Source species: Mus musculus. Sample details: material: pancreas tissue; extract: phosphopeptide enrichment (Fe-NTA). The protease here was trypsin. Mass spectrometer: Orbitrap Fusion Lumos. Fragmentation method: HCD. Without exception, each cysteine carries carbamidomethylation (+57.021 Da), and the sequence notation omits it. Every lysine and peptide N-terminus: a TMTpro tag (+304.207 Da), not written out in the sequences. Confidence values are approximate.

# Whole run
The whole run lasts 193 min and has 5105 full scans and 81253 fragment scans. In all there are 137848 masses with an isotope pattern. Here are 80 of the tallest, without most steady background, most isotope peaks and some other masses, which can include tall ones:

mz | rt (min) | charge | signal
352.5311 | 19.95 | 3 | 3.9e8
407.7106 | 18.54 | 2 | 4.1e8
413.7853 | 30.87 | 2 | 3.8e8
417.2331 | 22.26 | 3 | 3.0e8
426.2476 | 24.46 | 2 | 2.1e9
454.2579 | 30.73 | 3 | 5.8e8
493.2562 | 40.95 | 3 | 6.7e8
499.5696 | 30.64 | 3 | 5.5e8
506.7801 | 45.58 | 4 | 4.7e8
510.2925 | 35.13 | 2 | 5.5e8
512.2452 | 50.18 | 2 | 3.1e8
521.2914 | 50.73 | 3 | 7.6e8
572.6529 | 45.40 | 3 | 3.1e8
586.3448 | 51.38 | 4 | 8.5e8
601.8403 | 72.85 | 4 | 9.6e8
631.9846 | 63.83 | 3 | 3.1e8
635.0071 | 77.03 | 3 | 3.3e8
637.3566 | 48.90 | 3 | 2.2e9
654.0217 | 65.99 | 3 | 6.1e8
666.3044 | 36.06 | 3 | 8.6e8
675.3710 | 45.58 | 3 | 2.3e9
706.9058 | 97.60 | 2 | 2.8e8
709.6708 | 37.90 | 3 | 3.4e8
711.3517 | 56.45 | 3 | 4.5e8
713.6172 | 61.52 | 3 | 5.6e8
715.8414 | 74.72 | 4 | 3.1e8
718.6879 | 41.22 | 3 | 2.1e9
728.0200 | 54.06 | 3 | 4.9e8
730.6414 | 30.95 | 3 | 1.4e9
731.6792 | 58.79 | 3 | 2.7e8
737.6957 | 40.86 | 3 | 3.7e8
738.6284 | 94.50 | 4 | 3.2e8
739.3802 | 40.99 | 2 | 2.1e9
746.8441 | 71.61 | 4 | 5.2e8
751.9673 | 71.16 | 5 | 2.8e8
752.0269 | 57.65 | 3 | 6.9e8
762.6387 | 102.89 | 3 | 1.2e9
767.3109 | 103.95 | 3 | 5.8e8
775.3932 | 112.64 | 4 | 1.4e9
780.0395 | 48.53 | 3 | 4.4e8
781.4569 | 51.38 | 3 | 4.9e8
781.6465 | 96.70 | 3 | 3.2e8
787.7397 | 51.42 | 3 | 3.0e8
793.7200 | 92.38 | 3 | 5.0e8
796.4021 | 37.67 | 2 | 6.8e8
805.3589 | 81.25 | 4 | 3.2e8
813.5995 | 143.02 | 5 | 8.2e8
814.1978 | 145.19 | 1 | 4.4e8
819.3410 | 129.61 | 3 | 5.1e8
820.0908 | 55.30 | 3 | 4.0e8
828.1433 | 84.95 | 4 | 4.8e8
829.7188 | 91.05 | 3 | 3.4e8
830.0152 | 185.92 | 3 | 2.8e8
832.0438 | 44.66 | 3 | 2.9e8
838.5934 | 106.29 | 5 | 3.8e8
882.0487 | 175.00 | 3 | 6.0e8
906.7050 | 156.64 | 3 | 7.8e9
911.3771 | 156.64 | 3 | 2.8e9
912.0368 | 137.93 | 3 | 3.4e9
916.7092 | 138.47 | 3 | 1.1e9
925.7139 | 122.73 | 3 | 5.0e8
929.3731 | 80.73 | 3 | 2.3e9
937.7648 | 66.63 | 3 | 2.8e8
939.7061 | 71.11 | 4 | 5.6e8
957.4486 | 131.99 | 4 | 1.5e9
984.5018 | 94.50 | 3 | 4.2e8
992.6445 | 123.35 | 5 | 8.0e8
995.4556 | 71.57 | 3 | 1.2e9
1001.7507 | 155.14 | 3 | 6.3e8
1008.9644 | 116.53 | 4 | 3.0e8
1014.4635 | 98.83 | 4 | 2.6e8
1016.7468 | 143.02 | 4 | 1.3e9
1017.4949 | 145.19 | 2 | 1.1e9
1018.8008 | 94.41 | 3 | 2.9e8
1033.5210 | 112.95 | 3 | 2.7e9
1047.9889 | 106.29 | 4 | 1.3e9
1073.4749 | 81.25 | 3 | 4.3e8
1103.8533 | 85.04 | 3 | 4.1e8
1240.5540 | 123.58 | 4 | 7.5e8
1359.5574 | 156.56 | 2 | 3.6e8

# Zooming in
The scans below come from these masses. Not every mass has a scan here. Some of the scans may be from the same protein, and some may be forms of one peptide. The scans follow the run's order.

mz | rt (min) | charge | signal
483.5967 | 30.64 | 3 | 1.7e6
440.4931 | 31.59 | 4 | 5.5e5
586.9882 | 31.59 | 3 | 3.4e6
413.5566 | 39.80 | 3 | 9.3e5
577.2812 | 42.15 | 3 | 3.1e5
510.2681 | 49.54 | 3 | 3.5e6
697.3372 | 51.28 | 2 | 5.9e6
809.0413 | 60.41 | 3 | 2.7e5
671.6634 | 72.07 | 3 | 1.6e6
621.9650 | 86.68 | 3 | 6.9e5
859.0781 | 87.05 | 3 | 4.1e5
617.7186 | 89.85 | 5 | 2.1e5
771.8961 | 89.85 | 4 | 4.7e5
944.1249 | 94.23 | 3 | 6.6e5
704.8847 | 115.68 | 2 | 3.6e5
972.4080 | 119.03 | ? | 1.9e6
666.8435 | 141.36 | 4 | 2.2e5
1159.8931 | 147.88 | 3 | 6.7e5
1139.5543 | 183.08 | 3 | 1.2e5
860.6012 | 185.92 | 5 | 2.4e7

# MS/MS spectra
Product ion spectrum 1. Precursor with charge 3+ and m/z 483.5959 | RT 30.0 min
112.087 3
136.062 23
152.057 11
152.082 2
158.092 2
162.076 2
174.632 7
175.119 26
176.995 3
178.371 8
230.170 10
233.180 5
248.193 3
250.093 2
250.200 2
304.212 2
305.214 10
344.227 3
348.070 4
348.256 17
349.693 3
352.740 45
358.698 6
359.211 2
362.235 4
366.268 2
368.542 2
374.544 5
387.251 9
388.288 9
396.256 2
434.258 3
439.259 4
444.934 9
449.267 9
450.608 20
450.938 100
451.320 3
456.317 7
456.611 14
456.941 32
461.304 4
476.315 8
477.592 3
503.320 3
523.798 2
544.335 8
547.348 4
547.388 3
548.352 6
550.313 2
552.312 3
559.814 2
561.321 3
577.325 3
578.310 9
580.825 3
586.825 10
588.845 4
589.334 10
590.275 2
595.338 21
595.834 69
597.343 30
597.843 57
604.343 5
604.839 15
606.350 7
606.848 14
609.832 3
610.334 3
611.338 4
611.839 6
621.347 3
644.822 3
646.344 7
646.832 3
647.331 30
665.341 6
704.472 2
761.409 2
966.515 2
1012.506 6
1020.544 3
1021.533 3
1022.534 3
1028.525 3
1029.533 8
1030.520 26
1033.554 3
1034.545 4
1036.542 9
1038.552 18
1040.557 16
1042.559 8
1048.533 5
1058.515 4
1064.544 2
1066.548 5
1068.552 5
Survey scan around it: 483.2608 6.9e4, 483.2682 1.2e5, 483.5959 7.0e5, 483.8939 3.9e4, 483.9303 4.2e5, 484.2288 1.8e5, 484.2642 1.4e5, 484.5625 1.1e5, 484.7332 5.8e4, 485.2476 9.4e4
Candidates, best first:
* DTGS[+79.9663]PKR	weak
From: MKIAA0545 protein (Sipa1l3, Q6A050), if the peptide is right
Peak annotations:
m/z 175.119: y1
m/z 304.212: y2++
m/z 704.472: y3
m/z 352.740: y3++
m/z 1029.533: y6
m/z 578.310: b3
m/z 158.092: y1-NH3
m/z 344.227: y3-NH3++
m/z 387.251: y4-H3PO4++
m/z 1012.506: y6-NH3
m/z 647.331: b4-H3PO4
m/z 588.845: b6-H3PO4++
m/z 550.313: a3
m/z 450.938: parent-H3PO4+++
m/z 477.592: parent-H2O+++
m/z 112.087: immonium R-NH3
m/z 305.214: whole tag

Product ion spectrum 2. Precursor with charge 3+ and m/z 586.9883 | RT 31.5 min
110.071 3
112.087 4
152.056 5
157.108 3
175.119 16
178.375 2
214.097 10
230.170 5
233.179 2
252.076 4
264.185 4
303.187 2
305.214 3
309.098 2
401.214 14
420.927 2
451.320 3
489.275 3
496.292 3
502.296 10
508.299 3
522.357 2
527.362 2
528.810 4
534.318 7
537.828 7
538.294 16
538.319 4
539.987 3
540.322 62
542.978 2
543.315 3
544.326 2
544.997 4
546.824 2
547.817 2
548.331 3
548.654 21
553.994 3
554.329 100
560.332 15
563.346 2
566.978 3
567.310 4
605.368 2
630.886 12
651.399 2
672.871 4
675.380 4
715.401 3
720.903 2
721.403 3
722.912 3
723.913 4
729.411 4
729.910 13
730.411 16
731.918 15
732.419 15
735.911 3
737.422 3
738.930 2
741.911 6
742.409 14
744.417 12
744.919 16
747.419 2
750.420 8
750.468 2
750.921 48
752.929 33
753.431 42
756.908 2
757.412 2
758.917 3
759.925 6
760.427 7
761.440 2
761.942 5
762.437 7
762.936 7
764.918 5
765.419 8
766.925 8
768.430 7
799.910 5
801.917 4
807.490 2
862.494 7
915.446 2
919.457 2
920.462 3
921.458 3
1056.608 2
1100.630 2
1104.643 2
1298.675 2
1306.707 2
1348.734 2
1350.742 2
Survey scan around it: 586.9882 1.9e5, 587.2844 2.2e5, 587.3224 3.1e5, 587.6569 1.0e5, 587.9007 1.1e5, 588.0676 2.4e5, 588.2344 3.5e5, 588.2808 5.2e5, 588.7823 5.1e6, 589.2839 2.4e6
Candidates, best first:
* GSRPGKS[+79.9663]PER	strong
From: Nuclear receptor corepressor 1 (Ncor1, Q60974)
Peak annotations:
m/z 175.119: y1
m/z 401.214: y3
m/z 605.368: b3
m/z 303.187: b3++
m/z 157.108: y1-H2O
m/z 1056.608: y7-H3PO4
m/z 528.810: y7-H3PO4++
m/z 742.409: b5-NH3
m/z 630.886: b7-H3PO4++
m/z 554.329: parent-H3PO4+++
m/z 112.087: immonium R-NH3
m/z 305.214: whole tag

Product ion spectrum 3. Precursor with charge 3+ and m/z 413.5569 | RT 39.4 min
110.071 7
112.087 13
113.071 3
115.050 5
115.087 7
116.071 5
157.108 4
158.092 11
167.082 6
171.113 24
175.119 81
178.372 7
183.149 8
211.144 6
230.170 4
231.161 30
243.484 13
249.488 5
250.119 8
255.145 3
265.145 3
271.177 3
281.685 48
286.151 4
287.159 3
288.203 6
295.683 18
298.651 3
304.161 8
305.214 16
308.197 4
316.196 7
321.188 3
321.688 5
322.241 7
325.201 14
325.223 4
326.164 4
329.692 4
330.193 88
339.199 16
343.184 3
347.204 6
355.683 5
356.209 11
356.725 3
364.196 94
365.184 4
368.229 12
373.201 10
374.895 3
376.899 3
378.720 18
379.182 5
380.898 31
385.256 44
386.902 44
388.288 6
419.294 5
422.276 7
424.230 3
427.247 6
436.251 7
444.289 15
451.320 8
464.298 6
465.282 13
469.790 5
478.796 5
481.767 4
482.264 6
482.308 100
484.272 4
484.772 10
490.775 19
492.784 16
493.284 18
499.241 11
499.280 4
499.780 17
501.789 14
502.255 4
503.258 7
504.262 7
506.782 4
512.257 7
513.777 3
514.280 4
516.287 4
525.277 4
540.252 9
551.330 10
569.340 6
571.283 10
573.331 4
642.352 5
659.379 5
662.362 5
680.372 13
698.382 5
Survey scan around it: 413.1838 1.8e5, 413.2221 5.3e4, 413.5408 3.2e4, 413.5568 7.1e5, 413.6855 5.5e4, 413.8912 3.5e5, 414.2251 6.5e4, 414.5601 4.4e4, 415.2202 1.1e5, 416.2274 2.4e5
Candidates, best first:
* RES[+79.9663]PPIR	very strong
From: Nuclear receptor corepressor 1 (Ncor1, Q60974)
Peak annotations:
m/z 175.119: y1
m/z 288.203: y2
m/z 385.256: y3
m/z 482.308: y4
m/z 231.161: b1++
m/z 295.683: b2++
m/z 379.182: b3++
m/z 157.108: y1-H2O
m/z 158.092: y1-NH3
m/z 271.177: y2-NH3
m/z 368.229: y3-NH3
m/z 464.298: y4-H2O
m/z 465.282: y4-NH3
m/z 551.330: y5-H3PO4
m/z 680.372: y6-H3PO4
m/z 573.331: b2-NH3
m/z 659.379: b3-H3PO4
m/z 330.193: b3-H3PO4++
m/z 378.720: b4-H3PO4++
m/z 427.247: b5-H3PO4++
m/z 380.898: parent-H3PO4+++
m/z 183.149: internal-PI-CO
m/z 211.144: internal-PI
m/z 308.197: internal-PPI
m/z 112.087: immonium R-NH3
m/z 305.214: whole tag

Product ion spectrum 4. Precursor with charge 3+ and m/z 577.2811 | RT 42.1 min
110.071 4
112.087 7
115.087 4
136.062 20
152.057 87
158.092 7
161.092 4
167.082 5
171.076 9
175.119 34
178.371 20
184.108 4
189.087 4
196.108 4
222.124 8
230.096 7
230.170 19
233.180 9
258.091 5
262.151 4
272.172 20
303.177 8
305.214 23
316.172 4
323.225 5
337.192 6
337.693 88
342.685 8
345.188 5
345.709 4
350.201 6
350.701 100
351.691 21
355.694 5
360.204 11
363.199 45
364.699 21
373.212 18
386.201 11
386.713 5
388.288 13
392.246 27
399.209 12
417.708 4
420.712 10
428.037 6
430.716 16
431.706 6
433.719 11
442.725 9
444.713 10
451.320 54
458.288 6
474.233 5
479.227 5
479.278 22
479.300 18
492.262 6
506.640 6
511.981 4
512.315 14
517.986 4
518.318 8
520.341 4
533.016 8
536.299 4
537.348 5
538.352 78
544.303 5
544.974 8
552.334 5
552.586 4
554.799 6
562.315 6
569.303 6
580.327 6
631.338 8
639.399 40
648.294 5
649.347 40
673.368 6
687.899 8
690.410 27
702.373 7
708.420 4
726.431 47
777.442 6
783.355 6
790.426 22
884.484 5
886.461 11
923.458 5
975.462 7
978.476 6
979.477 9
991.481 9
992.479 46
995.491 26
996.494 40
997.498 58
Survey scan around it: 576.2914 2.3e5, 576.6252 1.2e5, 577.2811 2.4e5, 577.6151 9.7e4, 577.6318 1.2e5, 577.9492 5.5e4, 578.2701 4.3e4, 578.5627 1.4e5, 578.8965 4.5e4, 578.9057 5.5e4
Candidates, best first:
* SSTS[+79.9663]PCSTSK	very strong
From: Nuclear receptor corepressor 1 (Ncor1, Q60974)
Peak annotations:
m/z 451.320: y1
m/z 538.352: y2
m/z 639.399: y3
m/z 726.431: y4
m/z 886.461: y5
m/z 492.262: y6++
m/z 392.246: b1
m/z 479.278: b2
m/z 580.327: b3
m/z 520.341: y2-H2O
m/z 708.420: y4-H2O
m/z 562.315: b3-H2O
m/z 649.347: b4-H3PO4
m/z 552.334: a3
m/z 305.214: whole tag

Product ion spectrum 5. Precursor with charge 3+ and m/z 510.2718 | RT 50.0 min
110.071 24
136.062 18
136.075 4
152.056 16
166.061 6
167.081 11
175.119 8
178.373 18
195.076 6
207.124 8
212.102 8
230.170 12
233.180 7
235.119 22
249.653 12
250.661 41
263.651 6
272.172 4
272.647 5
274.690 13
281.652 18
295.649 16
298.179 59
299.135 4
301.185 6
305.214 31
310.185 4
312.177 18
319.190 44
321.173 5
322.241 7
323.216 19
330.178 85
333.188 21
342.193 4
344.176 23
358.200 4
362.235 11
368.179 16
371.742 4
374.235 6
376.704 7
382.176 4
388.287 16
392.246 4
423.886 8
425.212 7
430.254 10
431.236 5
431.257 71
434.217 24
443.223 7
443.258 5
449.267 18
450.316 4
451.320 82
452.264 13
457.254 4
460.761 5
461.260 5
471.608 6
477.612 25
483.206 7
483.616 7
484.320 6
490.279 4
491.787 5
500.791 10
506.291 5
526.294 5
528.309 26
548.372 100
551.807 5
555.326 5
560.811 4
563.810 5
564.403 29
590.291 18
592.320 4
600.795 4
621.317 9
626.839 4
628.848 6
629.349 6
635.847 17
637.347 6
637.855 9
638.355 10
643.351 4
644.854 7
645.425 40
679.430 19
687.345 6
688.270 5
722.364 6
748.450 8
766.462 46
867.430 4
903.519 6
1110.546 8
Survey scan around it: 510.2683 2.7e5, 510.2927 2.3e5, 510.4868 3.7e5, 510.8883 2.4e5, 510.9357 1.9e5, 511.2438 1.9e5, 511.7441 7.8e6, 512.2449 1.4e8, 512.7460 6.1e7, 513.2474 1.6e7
Candidates, best first:
* GS[+79.9663]PHSDLK	very strong
From: Nuclear receptor corepressor 1 (Ncor1, Q60974)
Peak annotations:
m/z 451.320: y1
m/z 564.403: y2
m/z 679.430: y3
m/z 766.462: y4
m/z 903.519: y5
m/z 452.264: y5++
m/z 500.791: y6++
m/z 362.235: b1
m/z 382.176: b4++
m/z 483.206: b6++
m/z 748.450: y4-H2O
m/z 443.258: y5-H2O++
m/z 491.787: y6-H2O++
m/z 431.257: b2-H3PO4
m/z 528.309: b3-H3PO4
m/z 333.188: b4-H3PO4++
m/z 376.704: b5-H3PO4++
m/z 867.430: b6-H3PO4
m/z 434.217: b6-H3PO4++
m/z 477.612: parent-H3PO4+++
m/z 110.071: immonium H
m/z 305.214: whole tag

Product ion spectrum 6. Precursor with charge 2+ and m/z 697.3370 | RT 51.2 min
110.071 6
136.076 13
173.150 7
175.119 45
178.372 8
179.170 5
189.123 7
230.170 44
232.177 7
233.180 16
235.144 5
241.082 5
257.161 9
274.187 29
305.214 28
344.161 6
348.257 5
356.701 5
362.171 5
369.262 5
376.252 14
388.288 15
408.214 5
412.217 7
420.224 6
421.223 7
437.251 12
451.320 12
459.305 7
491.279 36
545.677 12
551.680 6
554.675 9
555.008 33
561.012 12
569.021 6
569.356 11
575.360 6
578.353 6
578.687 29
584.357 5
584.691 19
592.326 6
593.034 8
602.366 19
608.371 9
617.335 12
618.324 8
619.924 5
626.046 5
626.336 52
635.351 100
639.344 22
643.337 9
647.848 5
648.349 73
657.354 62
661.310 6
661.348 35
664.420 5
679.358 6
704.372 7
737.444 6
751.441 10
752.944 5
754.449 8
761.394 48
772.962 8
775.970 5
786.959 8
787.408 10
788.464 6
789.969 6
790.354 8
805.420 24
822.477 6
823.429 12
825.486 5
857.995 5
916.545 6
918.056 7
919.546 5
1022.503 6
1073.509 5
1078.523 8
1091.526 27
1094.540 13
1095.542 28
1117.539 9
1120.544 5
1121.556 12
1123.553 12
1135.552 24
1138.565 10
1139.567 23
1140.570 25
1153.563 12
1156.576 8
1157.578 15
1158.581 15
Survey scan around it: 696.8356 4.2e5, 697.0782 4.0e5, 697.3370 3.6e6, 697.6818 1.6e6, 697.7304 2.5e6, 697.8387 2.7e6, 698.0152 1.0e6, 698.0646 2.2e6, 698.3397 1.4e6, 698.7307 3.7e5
Candidates, best first:
* ADTS[+79.9663]PTYVR	very strong
From: Zinc finger protein 219 (Znf219, Q6IQX8)
Peak annotations:
m/z 175.119: y1
m/z 274.187: y2
m/z 437.251: y3
m/z 635.351: y5
m/z 376.252: b1
m/z 491.279: b2
m/z 592.326: b3
m/z 257.161: y2-NH3
m/z 420.224: y3-NH3
m/z 617.335: y5-H2O
m/z 618.324: y5-NH3
m/z 704.372: y6-H3PO4
m/z 805.420: y7-H3PO4
m/z 661.348: b4-H3PO4
m/z 1022.503: b7-H3PO4
m/z 348.257: a1
m/z 648.349: parent-H3PO4++
m/z 344.161: internal-PTY-H2O
m/z 362.171: internal-PTY
m/z 136.076: immonium Y
m/z 305.214: whole tag

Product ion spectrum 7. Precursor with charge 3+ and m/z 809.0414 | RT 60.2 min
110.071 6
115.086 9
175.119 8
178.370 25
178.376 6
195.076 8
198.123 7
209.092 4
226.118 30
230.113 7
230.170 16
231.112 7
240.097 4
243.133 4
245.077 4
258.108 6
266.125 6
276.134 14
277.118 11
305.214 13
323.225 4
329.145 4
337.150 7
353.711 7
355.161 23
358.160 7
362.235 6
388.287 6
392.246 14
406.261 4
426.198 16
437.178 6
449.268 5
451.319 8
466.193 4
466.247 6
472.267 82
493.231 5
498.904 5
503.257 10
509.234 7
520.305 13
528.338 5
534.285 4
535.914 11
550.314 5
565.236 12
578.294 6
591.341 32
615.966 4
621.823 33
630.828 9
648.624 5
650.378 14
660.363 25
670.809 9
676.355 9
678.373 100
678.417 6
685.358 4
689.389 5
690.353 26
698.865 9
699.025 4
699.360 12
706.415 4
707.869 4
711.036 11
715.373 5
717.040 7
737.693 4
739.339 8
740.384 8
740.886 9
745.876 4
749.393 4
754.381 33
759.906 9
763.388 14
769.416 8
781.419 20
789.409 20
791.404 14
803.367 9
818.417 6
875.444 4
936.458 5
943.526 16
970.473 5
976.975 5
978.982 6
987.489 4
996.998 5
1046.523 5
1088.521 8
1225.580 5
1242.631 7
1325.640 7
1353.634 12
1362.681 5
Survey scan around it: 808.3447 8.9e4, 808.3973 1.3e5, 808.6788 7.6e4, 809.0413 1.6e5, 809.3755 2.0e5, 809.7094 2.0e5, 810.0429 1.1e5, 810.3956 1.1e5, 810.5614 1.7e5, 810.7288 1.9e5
Candidates, best first: no reliable match

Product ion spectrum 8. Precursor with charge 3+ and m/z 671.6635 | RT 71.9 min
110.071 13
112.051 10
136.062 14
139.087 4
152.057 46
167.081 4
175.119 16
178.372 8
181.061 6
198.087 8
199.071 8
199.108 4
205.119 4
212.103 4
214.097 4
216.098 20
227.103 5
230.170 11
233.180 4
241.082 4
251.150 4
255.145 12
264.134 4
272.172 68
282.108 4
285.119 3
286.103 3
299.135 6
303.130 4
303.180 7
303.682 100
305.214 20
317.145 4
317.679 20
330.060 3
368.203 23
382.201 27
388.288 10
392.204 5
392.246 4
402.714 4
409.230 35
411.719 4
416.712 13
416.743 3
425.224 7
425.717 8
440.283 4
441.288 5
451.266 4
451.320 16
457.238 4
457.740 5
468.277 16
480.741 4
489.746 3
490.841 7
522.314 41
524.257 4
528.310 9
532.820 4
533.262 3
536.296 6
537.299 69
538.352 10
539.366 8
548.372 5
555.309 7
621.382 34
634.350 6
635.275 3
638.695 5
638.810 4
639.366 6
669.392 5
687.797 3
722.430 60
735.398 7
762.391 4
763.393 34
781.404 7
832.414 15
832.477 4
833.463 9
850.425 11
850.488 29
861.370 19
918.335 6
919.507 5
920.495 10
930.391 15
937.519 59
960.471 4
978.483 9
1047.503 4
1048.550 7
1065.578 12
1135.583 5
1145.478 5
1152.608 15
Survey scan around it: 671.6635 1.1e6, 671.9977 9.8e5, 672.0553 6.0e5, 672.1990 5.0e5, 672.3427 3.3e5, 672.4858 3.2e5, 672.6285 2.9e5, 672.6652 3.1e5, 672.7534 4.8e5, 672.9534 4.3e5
Candidates, best first:
* YS[+79.9663]PESQSQTVLHPR	very strong
From: Nuclear receptor corepressor 1 (Ncor1, Q60974)
Peak annotations:
m/z 175.119: y1
m/z 272.172: y2
m/z 409.230: y3
m/z 205.119: y3++
m/z 522.314: y4
m/z 621.382: y5
m/z 722.430: y6
m/z 850.488: y7
m/z 937.519: y8
m/z 1065.578: y9
m/z 1152.608: y10
m/z 468.277: b1
m/z 635.275: b2
m/z 861.370: b4
m/z 255.145: y2-NH3
m/z 392.204: y3-NH3
m/z 832.477: y7-H2O
m/z 833.463: y7-NH3
m/z 416.743: y7-H2O++
m/z 919.507: y8-H2O
m/z 920.495: y8-NH3
m/z 1048.550: y9-NH3
m/z 1135.583: y10-NH3
m/z 537.299: b2-H3PO4
m/z 634.350: b3-H3PO4
m/z 763.393: b4-H3PO4
m/z 850.425: b5-H3PO4
m/z 930.391: b5-H2O
m/z 978.483: b6-H3PO4
m/z 1145.478: b7-H2O
m/z 440.283: a1
m/z 198.087: internal-SQ-H2O
m/z 199.108: internal-PE-CO
m/z 216.098: internal-SQ
m/z 227.103: internal-PE
m/z 251.150: internal-LH
m/z 285.119: internal-SQS-H2O
m/z 299.135: internal-SQT-H2O
m/z 303.130: internal-SQS
m/z 317.145: internal-SQT
m/z 451.266: internal-TVLH
m/z 110.071: immonium H
m/z 305.214: whole tag

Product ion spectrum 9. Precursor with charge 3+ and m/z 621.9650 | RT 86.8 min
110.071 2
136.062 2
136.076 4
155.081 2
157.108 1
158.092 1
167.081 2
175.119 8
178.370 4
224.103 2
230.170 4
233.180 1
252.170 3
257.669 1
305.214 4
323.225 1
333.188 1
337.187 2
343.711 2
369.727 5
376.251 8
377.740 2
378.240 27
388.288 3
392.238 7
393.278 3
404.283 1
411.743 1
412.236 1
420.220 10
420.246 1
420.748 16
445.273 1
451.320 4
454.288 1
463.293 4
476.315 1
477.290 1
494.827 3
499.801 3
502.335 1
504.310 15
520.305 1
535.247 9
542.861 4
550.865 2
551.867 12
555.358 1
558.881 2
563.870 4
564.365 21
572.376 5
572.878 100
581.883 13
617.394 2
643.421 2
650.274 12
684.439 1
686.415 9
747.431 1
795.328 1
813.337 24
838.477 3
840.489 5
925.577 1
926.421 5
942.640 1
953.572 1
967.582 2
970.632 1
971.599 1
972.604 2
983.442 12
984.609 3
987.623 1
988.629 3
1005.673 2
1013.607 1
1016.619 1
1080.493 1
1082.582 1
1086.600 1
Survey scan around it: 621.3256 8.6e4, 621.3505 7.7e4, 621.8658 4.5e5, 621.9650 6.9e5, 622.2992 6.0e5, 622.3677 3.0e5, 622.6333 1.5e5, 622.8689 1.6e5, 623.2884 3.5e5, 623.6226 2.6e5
Candidates, best first:
* AQLS[+79.9663]PGLYDDSSAR	very strong
From: Nuclear receptor corepressor 1 (Ncor1, Q60974)
Peak annotations:
m/z 175.119: y1
m/z 333.188: y3
m/z 420.220: y4
m/z 535.247: y5
m/z 650.274: y6
m/z 813.337: y7
m/z 926.421: y8
m/z 983.442: y9
m/z 1080.493: y10
m/z 376.251: b1
m/z 504.310: b2
m/z 617.394: b3
m/z 157.108: y1-H2O
m/z 158.092: y1-NH3
m/z 795.328: y7-H2O
m/z 686.415: b4-H3PO4
m/z 840.489: b6-H3PO4
m/z 953.572: b7-H3PO4
m/z 476.315: a2
m/z 136.076: immonium Y
m/z 305.214: whole tag

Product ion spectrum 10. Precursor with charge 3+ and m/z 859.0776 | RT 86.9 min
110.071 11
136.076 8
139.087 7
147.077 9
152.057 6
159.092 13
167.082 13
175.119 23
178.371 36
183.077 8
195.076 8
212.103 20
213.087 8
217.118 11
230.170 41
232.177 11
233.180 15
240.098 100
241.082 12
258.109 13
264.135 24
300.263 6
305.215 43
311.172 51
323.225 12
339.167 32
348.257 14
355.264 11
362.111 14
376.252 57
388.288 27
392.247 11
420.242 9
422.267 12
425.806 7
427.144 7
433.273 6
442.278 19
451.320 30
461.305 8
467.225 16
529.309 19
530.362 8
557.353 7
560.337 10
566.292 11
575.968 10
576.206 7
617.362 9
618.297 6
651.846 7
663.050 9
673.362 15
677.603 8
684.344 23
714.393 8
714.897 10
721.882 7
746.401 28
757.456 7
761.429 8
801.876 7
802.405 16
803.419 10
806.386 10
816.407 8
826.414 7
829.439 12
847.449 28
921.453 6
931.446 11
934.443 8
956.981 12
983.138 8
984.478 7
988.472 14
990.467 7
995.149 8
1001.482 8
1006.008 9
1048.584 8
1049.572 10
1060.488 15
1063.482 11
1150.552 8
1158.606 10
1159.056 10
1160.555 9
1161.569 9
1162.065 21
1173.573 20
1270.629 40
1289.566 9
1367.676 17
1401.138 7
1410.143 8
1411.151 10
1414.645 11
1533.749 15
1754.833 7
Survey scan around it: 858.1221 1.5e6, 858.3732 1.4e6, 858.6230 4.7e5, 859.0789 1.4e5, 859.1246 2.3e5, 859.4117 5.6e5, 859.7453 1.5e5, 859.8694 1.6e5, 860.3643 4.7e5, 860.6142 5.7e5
Candidates, best first:
* APSGETPPS[+79.9663]PPLEEEGSPGLSR	strong
From: Zinc finger protein 219 (Znf219, Q6IQX8)
Peak annotations:
m/z 175.119: y1
m/z 529.309: y5
m/z 673.362: y7
m/z 802.405: y8
m/z 931.446: y9
m/z 1060.488: y10
m/z 1173.573: y11
m/z 1270.629: y12
m/z 1367.676: y13
m/z 684.344: y13++
m/z 376.252: b1
m/z 560.337: b3
m/z 617.362: b4
m/z 746.401: b5
m/z 847.449: b6
m/z 1533.749: y15-H3PO4
m/z 829.439: b6-H2O
m/z 348.257: a1
m/z 826.414: parent-H3PO4+++
m/z 362.111: internal-PPS[+79.9663]
m/z 305.215: whole tag

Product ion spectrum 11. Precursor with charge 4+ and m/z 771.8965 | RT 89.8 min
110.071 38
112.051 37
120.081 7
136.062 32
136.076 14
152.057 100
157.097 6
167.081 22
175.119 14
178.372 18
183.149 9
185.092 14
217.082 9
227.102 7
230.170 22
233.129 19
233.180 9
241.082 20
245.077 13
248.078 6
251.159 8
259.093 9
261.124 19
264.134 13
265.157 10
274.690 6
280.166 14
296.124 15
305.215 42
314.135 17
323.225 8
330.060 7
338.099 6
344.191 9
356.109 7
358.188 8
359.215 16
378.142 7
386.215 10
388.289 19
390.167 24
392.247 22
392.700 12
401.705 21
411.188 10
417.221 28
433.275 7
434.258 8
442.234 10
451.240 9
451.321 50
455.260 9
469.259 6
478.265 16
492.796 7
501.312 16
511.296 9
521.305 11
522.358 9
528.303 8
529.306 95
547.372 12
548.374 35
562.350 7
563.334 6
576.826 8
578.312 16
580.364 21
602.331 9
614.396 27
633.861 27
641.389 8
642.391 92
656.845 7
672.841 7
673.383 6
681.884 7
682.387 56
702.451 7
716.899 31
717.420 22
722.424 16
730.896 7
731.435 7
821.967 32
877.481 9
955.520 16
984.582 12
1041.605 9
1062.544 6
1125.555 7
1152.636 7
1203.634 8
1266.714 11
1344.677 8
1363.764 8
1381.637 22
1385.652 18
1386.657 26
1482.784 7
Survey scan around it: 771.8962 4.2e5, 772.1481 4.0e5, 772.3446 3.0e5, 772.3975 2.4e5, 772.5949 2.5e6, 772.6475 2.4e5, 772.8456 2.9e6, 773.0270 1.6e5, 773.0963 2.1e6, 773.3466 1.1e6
Candidates, best first:
* SHIPSEPYEPIS[+79.9663]PPQGPAVHEK	very strong
From: Nuclear receptor corepressor 1 (Ncor1, Q60974)
Peak annotations:
m/z 451.321: y1
m/z 580.364: y2
m/z 717.420: y3
m/z 359.215: y3++
m/z 984.582: y6
m/z 492.796: y6++
m/z 1041.605: y7
m/z 521.305: y7++
m/z 1266.714: y9
m/z 633.861: y9++
m/z 1363.764: y10
m/z 682.387: y10++
m/z 455.260: y10+++
m/z 392.247: b1
m/z 529.306: b2
m/z 265.157: b2++
m/z 642.391: b3
m/z 955.520: b6
m/z 478.265: b6++
m/z 1344.677: b9
m/z 672.841: b9++
m/z 562.350: y2-H2O
m/z 563.334: y2-NH3
m/z 1152.636: y8-NH3
m/z 576.826: y8-NH3++
m/z 673.383: y10-H2O++
m/z 716.899: y11-H3PO4++
m/z 821.967: y13-H3PO4++
m/z 511.296: b2-H2O
m/z 469.259: b6-H2O++
m/z 501.312: a2
m/z 614.396: a3
m/z 157.097: internal-PS-CO
m/z 167.081: internal-PS-H2O
m/z 185.092: internal-PS
m/z 217.082: internal-SE
m/z 227.102: internal-EP
m/z 233.129: internal-PY-CO
m/z 261.124: internal-PY
m/z 296.124: internal-PSE-H2O
m/z 314.135: internal-PSE
m/z 378.142: internal-PIS[+79.9663]
m/z 390.167: internal-EPY
m/z 411.188: internal-PSEP
m/z 110.071: immonium H
m/z 136.076: immonium Y
m/z 305.215: whole tag

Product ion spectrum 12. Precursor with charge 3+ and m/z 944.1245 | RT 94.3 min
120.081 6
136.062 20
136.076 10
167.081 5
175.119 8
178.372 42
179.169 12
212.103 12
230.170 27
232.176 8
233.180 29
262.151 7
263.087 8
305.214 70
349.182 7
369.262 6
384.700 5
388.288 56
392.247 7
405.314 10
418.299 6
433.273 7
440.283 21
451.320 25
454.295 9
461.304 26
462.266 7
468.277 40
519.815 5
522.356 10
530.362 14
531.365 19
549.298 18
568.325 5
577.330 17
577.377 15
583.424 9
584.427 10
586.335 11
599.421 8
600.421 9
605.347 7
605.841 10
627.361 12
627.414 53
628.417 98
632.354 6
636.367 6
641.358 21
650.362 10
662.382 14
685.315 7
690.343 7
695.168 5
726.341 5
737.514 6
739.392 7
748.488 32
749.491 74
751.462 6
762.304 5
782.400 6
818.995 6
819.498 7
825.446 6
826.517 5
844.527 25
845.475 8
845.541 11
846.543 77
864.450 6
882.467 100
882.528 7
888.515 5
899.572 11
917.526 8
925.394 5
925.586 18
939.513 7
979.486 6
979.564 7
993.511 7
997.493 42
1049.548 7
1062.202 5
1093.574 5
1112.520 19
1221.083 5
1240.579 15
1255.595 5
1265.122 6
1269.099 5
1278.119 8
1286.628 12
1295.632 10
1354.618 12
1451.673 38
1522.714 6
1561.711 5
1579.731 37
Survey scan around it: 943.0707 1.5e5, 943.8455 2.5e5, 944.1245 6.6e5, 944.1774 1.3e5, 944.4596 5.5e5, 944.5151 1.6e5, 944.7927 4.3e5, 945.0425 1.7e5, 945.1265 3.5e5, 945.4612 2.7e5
Candidates, best first:
* KTS[+79.9663]MDGAPNQDDGYLSLSSR	moderate
* KT[+79.9663]SMDGAPNQDDGYLSLSSR	very weak
From: Neuron navigator 2 (Nav2, V9GXT3)
Peak annotations under the best match:
m/z 175.119: y1
m/z 262.151: y2
m/z 349.182: y3
m/z 462.266: y4
m/z 549.298: y5
m/z 662.382: y6
m/z 825.446: y7
m/z 882.467: y8
m/z 997.493: y9
m/z 1112.520: y10
m/z 1240.579: y11
m/z 1354.618: y12
m/z 1451.673: y13
m/z 726.341: y13++
m/z 1522.714: y14
m/z 1579.731: y15
m/z 737.514: b1
m/z 369.262: b1++
m/z 690.343: b7++
m/z 864.450: y8-H2O
m/z 979.486: y9-H2O
m/z 1561.711: y15-H2O
m/z 454.295: b3-H3PO4++
m/z 519.815: b4-H3PO4++
m/z 577.330: b5-H3PO4++
m/z 605.841: b6-H3PO4++
m/z 641.358: b7-H3PO4++
m/z 136.076: immonium Y
m/z 305.214: whole tag

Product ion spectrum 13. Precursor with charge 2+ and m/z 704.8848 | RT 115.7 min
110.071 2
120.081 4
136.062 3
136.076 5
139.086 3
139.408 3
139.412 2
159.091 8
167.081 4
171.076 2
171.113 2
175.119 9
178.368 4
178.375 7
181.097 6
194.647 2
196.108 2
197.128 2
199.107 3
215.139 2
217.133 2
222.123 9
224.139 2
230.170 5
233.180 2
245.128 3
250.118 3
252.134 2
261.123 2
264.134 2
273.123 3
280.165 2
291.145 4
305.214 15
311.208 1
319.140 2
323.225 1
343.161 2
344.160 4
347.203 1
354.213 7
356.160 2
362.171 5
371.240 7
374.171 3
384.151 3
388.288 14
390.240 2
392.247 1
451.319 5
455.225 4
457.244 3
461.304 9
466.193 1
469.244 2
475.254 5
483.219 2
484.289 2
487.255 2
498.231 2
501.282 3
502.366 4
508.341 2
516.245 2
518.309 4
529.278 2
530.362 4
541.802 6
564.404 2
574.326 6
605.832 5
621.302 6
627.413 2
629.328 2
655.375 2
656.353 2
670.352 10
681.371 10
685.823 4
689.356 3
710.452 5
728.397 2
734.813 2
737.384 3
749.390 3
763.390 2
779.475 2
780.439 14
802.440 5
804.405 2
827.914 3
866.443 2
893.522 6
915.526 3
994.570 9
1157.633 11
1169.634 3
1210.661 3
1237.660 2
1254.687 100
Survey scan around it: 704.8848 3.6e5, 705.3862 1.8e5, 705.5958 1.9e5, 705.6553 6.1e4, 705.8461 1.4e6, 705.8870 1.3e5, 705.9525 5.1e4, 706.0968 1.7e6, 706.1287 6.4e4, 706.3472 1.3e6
Candidates, best first: no peptide assigned

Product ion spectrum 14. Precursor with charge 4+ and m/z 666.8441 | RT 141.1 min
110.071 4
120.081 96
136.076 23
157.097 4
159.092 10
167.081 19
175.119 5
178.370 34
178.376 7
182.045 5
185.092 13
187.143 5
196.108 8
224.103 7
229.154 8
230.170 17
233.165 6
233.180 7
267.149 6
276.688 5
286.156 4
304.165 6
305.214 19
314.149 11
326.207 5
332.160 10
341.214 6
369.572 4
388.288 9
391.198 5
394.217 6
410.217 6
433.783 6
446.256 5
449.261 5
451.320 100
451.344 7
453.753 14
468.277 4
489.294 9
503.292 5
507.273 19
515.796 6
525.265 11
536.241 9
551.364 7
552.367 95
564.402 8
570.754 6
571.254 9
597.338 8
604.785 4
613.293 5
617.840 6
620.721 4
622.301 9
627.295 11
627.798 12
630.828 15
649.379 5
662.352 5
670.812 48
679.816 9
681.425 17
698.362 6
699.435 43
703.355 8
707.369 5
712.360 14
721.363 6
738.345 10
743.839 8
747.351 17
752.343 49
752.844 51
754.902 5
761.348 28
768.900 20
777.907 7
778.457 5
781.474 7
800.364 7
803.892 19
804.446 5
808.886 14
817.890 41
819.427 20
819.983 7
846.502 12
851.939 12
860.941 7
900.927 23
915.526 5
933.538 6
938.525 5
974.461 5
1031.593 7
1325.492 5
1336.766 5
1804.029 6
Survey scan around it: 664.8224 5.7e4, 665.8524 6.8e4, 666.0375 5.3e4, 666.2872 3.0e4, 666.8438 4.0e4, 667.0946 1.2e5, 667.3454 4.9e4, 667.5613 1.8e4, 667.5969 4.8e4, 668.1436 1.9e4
Candidates, best first:
* SDSRS[+79.9663]PGSISYLPSFFTK	moderate
* SDS[+79.9663]RSPGSISYLPSFFTK	very weak
From: Nuclear receptor corepressor 1 (Ncor1, Q60974)
Peak annotations under the best match:
m/z 451.320: y1
m/z 552.367: y2
m/z 276.688: y2++
m/z 699.435: y3
m/z 846.502: y4
m/z 933.538: y5
m/z 515.796: y6++
m/z 507.273: b2
m/z 536.241: b7++
m/z 679.816: b10++
m/z 761.348: b11++
m/z 817.890: b12++
m/z 681.425: y3-H2O
m/z 341.214: y3-H2O++
m/z 915.526: y5-H2O
m/z 819.427: b5-H3PO4
m/z 410.217: b5-H3PO4++
m/z 570.754: b8-H2O++
m/z 627.295: b9-H2O++
m/z 630.828: b10-H3PO4++
m/z 670.812: b10-H2O++
m/z 712.360: b11-H3PO4++
m/z 752.343: b11-H2O++
m/z 768.900: b12-H3PO4++
m/z 808.886: b12-H2O++
m/z 860.941: b14-H3PO4++
m/z 900.927: b14-H2O++
m/z 974.461: b15-H2O++
m/z 157.097: internal-PS-CO
m/z 167.081: internal-PS-H2O
m/z 185.092: internal-PS
m/z 314.149: internal-PSF-H2O
m/z 332.160: internal-PSF
m/z 120.081: immonium F
m/z 136.076: immonium Y
m/z 305.214: whole tag
m/z 571.254: b8-H2O++ M+1
m/z 627.798: b9-H2O++ M+1
m/z 752.844: b11-H2O++ M+1

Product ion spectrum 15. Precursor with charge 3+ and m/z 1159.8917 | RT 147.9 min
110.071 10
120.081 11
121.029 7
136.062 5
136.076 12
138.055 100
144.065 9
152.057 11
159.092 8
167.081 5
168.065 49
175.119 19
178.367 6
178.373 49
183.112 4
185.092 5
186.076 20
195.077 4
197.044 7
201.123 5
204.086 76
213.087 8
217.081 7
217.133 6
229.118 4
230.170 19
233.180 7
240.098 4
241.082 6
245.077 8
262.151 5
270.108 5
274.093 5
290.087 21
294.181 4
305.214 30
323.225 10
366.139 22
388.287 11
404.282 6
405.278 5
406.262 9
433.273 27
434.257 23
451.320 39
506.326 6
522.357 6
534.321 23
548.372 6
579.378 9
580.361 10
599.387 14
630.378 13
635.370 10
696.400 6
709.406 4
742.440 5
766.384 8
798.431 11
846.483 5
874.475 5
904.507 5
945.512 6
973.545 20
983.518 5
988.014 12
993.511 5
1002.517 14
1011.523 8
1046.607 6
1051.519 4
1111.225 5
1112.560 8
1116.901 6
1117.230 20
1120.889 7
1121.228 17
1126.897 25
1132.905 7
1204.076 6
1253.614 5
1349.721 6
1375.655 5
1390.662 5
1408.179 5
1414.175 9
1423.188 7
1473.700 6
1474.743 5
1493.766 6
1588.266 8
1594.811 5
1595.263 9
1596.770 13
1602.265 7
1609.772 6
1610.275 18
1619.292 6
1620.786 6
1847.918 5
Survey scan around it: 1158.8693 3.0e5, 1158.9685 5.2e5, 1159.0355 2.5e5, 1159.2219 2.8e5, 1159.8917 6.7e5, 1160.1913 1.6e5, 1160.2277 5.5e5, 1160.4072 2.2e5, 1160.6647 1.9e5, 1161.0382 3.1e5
Candidates, best first:
* QTPGWAWEDRPSS[+79.9663]TGSTQFPYNPLTIR at M+1	weak
* QTPGWAWEDRPS[+79.9663]STGSTQFPYNPLTIR at M+1	very weak
* QTPGWAWEDRPSST[+79.9663]GSTQFPYNPLTIR at M+1	very weak
From: Nuclear receptor corepressor 1 (Ncor1, Q60974)
Peak annotations under the best match:
m/z 175.119: y1
m/z 599.387: y5
m/z 973.545: y8
m/z 1349.721: y11
m/z 1493.766: y13
m/z 1594.811: y14
m/z 433.273: b1
m/z 534.321: b2
m/z 874.475: b5
m/z 945.512: b6
m/z 1375.655: b9
m/z 766.384: b10++
m/z 696.400: y6-NH3
m/z 1847.918: y17-H3PO4
m/z 1002.517: y18-H3PO4++
m/z 1423.188: y25-H3PO4++
m/z 1473.700: y26-H3PO4++
m/z 1390.662: b22-H3PO4++
m/z 405.278: a1
m/z 506.326: a2
m/z 846.483: a5
m/z 1126.897: parent-H3PO4+++
m/z 120.081: immonium F
m/z 136.076: immonium Y
m/z 159.092: immonium W
m/z 305.214: whole tag

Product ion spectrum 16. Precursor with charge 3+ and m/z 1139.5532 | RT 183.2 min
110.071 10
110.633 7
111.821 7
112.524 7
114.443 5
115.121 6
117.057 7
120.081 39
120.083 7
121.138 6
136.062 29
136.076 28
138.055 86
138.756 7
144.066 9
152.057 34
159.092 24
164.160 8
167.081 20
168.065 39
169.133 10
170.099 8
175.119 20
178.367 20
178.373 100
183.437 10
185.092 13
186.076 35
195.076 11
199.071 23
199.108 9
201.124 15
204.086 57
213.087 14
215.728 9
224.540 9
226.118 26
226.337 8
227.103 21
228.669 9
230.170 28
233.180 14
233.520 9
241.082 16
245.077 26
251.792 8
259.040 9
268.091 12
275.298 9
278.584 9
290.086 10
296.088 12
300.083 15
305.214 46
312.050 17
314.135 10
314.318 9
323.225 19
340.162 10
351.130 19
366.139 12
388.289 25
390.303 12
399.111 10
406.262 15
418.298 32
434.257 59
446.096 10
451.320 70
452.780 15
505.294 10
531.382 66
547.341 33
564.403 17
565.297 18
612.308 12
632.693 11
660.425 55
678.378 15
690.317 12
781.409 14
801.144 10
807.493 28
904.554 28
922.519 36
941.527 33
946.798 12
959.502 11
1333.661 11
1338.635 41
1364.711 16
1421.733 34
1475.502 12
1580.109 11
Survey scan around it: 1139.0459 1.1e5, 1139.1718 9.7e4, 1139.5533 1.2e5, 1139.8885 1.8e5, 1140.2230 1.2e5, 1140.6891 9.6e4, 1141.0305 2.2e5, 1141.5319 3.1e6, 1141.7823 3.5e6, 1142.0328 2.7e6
Candidates, best first:
* ELLFDEGDDIMTTLGFEDS[+79.9663]PKAER	strong
From: Fas-binding factor 1 (Fbf1, A2A870)
Peak annotations:
m/z 175.119: y1
m/z 904.554: y5
m/z 452.780: y5++
m/z 434.257: b1
m/z 547.341: b2
m/z 660.425: b3
m/z 807.493: b4
m/z 922.519: b5
m/z 1338.635: b9
m/z 1364.711: y9-H3PO4
m/z 1421.733: y10-H3PO4
m/z 406.262: a1
m/z 120.081: immonium F
m/z 305.214: whole tag

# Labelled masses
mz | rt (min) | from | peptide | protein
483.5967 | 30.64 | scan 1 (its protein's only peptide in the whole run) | DTGS[+79.9663]PKR (uncertain) | Sipa1l3, if the peptide is right (rests on one peptide)
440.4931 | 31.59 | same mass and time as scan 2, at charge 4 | GSRPGKS[+79.9663]PER | Ncor1
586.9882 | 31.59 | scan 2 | GSRPGKS[+79.9663]PER | Ncor1
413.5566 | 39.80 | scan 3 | RES[+79.9663]PPIR | Ncor1
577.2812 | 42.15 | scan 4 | SSTS[+79.9663]PCSTSK | Ncor1
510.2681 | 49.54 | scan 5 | GS[+79.9663]PHSDLK | Ncor1
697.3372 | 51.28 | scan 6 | ADTS[+79.9663]PTYVR | Znf219
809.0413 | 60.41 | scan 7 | unknown | -
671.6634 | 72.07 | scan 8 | YS[+79.9663]PESQSQTVLHPR | Ncor1
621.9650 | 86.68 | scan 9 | AQLS[+79.9663]PGLYDDSSAR | Ncor1
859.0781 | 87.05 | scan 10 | APSGETPPS[+79.9663]PPLEEEGSPGLSR | Znf219
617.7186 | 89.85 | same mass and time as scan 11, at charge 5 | SHIPSEPYEPIS[+79.9663]PPQGPAVHEK | Ncor1
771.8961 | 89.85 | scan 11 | SHIPSEPYEPIS[+79.9663]PPQGPAVHEK | Ncor1
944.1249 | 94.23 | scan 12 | KTS[+79.9663]MDGAPNQDDGYLSLSSR (site uncertain) | Nav2
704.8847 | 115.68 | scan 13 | unknown | -
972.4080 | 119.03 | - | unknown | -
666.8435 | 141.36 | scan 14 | SDSRS[+79.9663]PGSISYLPSFFTK (site uncertain) | Ncor1
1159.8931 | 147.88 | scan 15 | QTPGWAWEDRPSS[+79.9663]TGSTQFPYNPLTIR at M+1 (site uncertain) | Ncor1
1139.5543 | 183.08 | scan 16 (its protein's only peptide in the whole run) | ELLFDEGDDIMTTLGFEDS[+79.9663]PKAER | Fbf1 (rests on one peptide)
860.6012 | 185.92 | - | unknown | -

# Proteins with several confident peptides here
- Scans 2, 3, 4, 5, 8, 9, 11, 14 and 15: 9 peptides of Nuclear receptor corepressor 1 (Ncor1, Q60974). These scans cover residues 1001-1010, 1291-1298, 1331-1337, 1478-1491, 2115-2128, 2144-2175, 2194-2211 and 2378-2404 of its 2453 residues.
- Scans 6 and 10: 2 peptides of Zinc finger protein 219 (Znf219, Q6IQX8). These scans cover residues 685-715 of its 726 residues.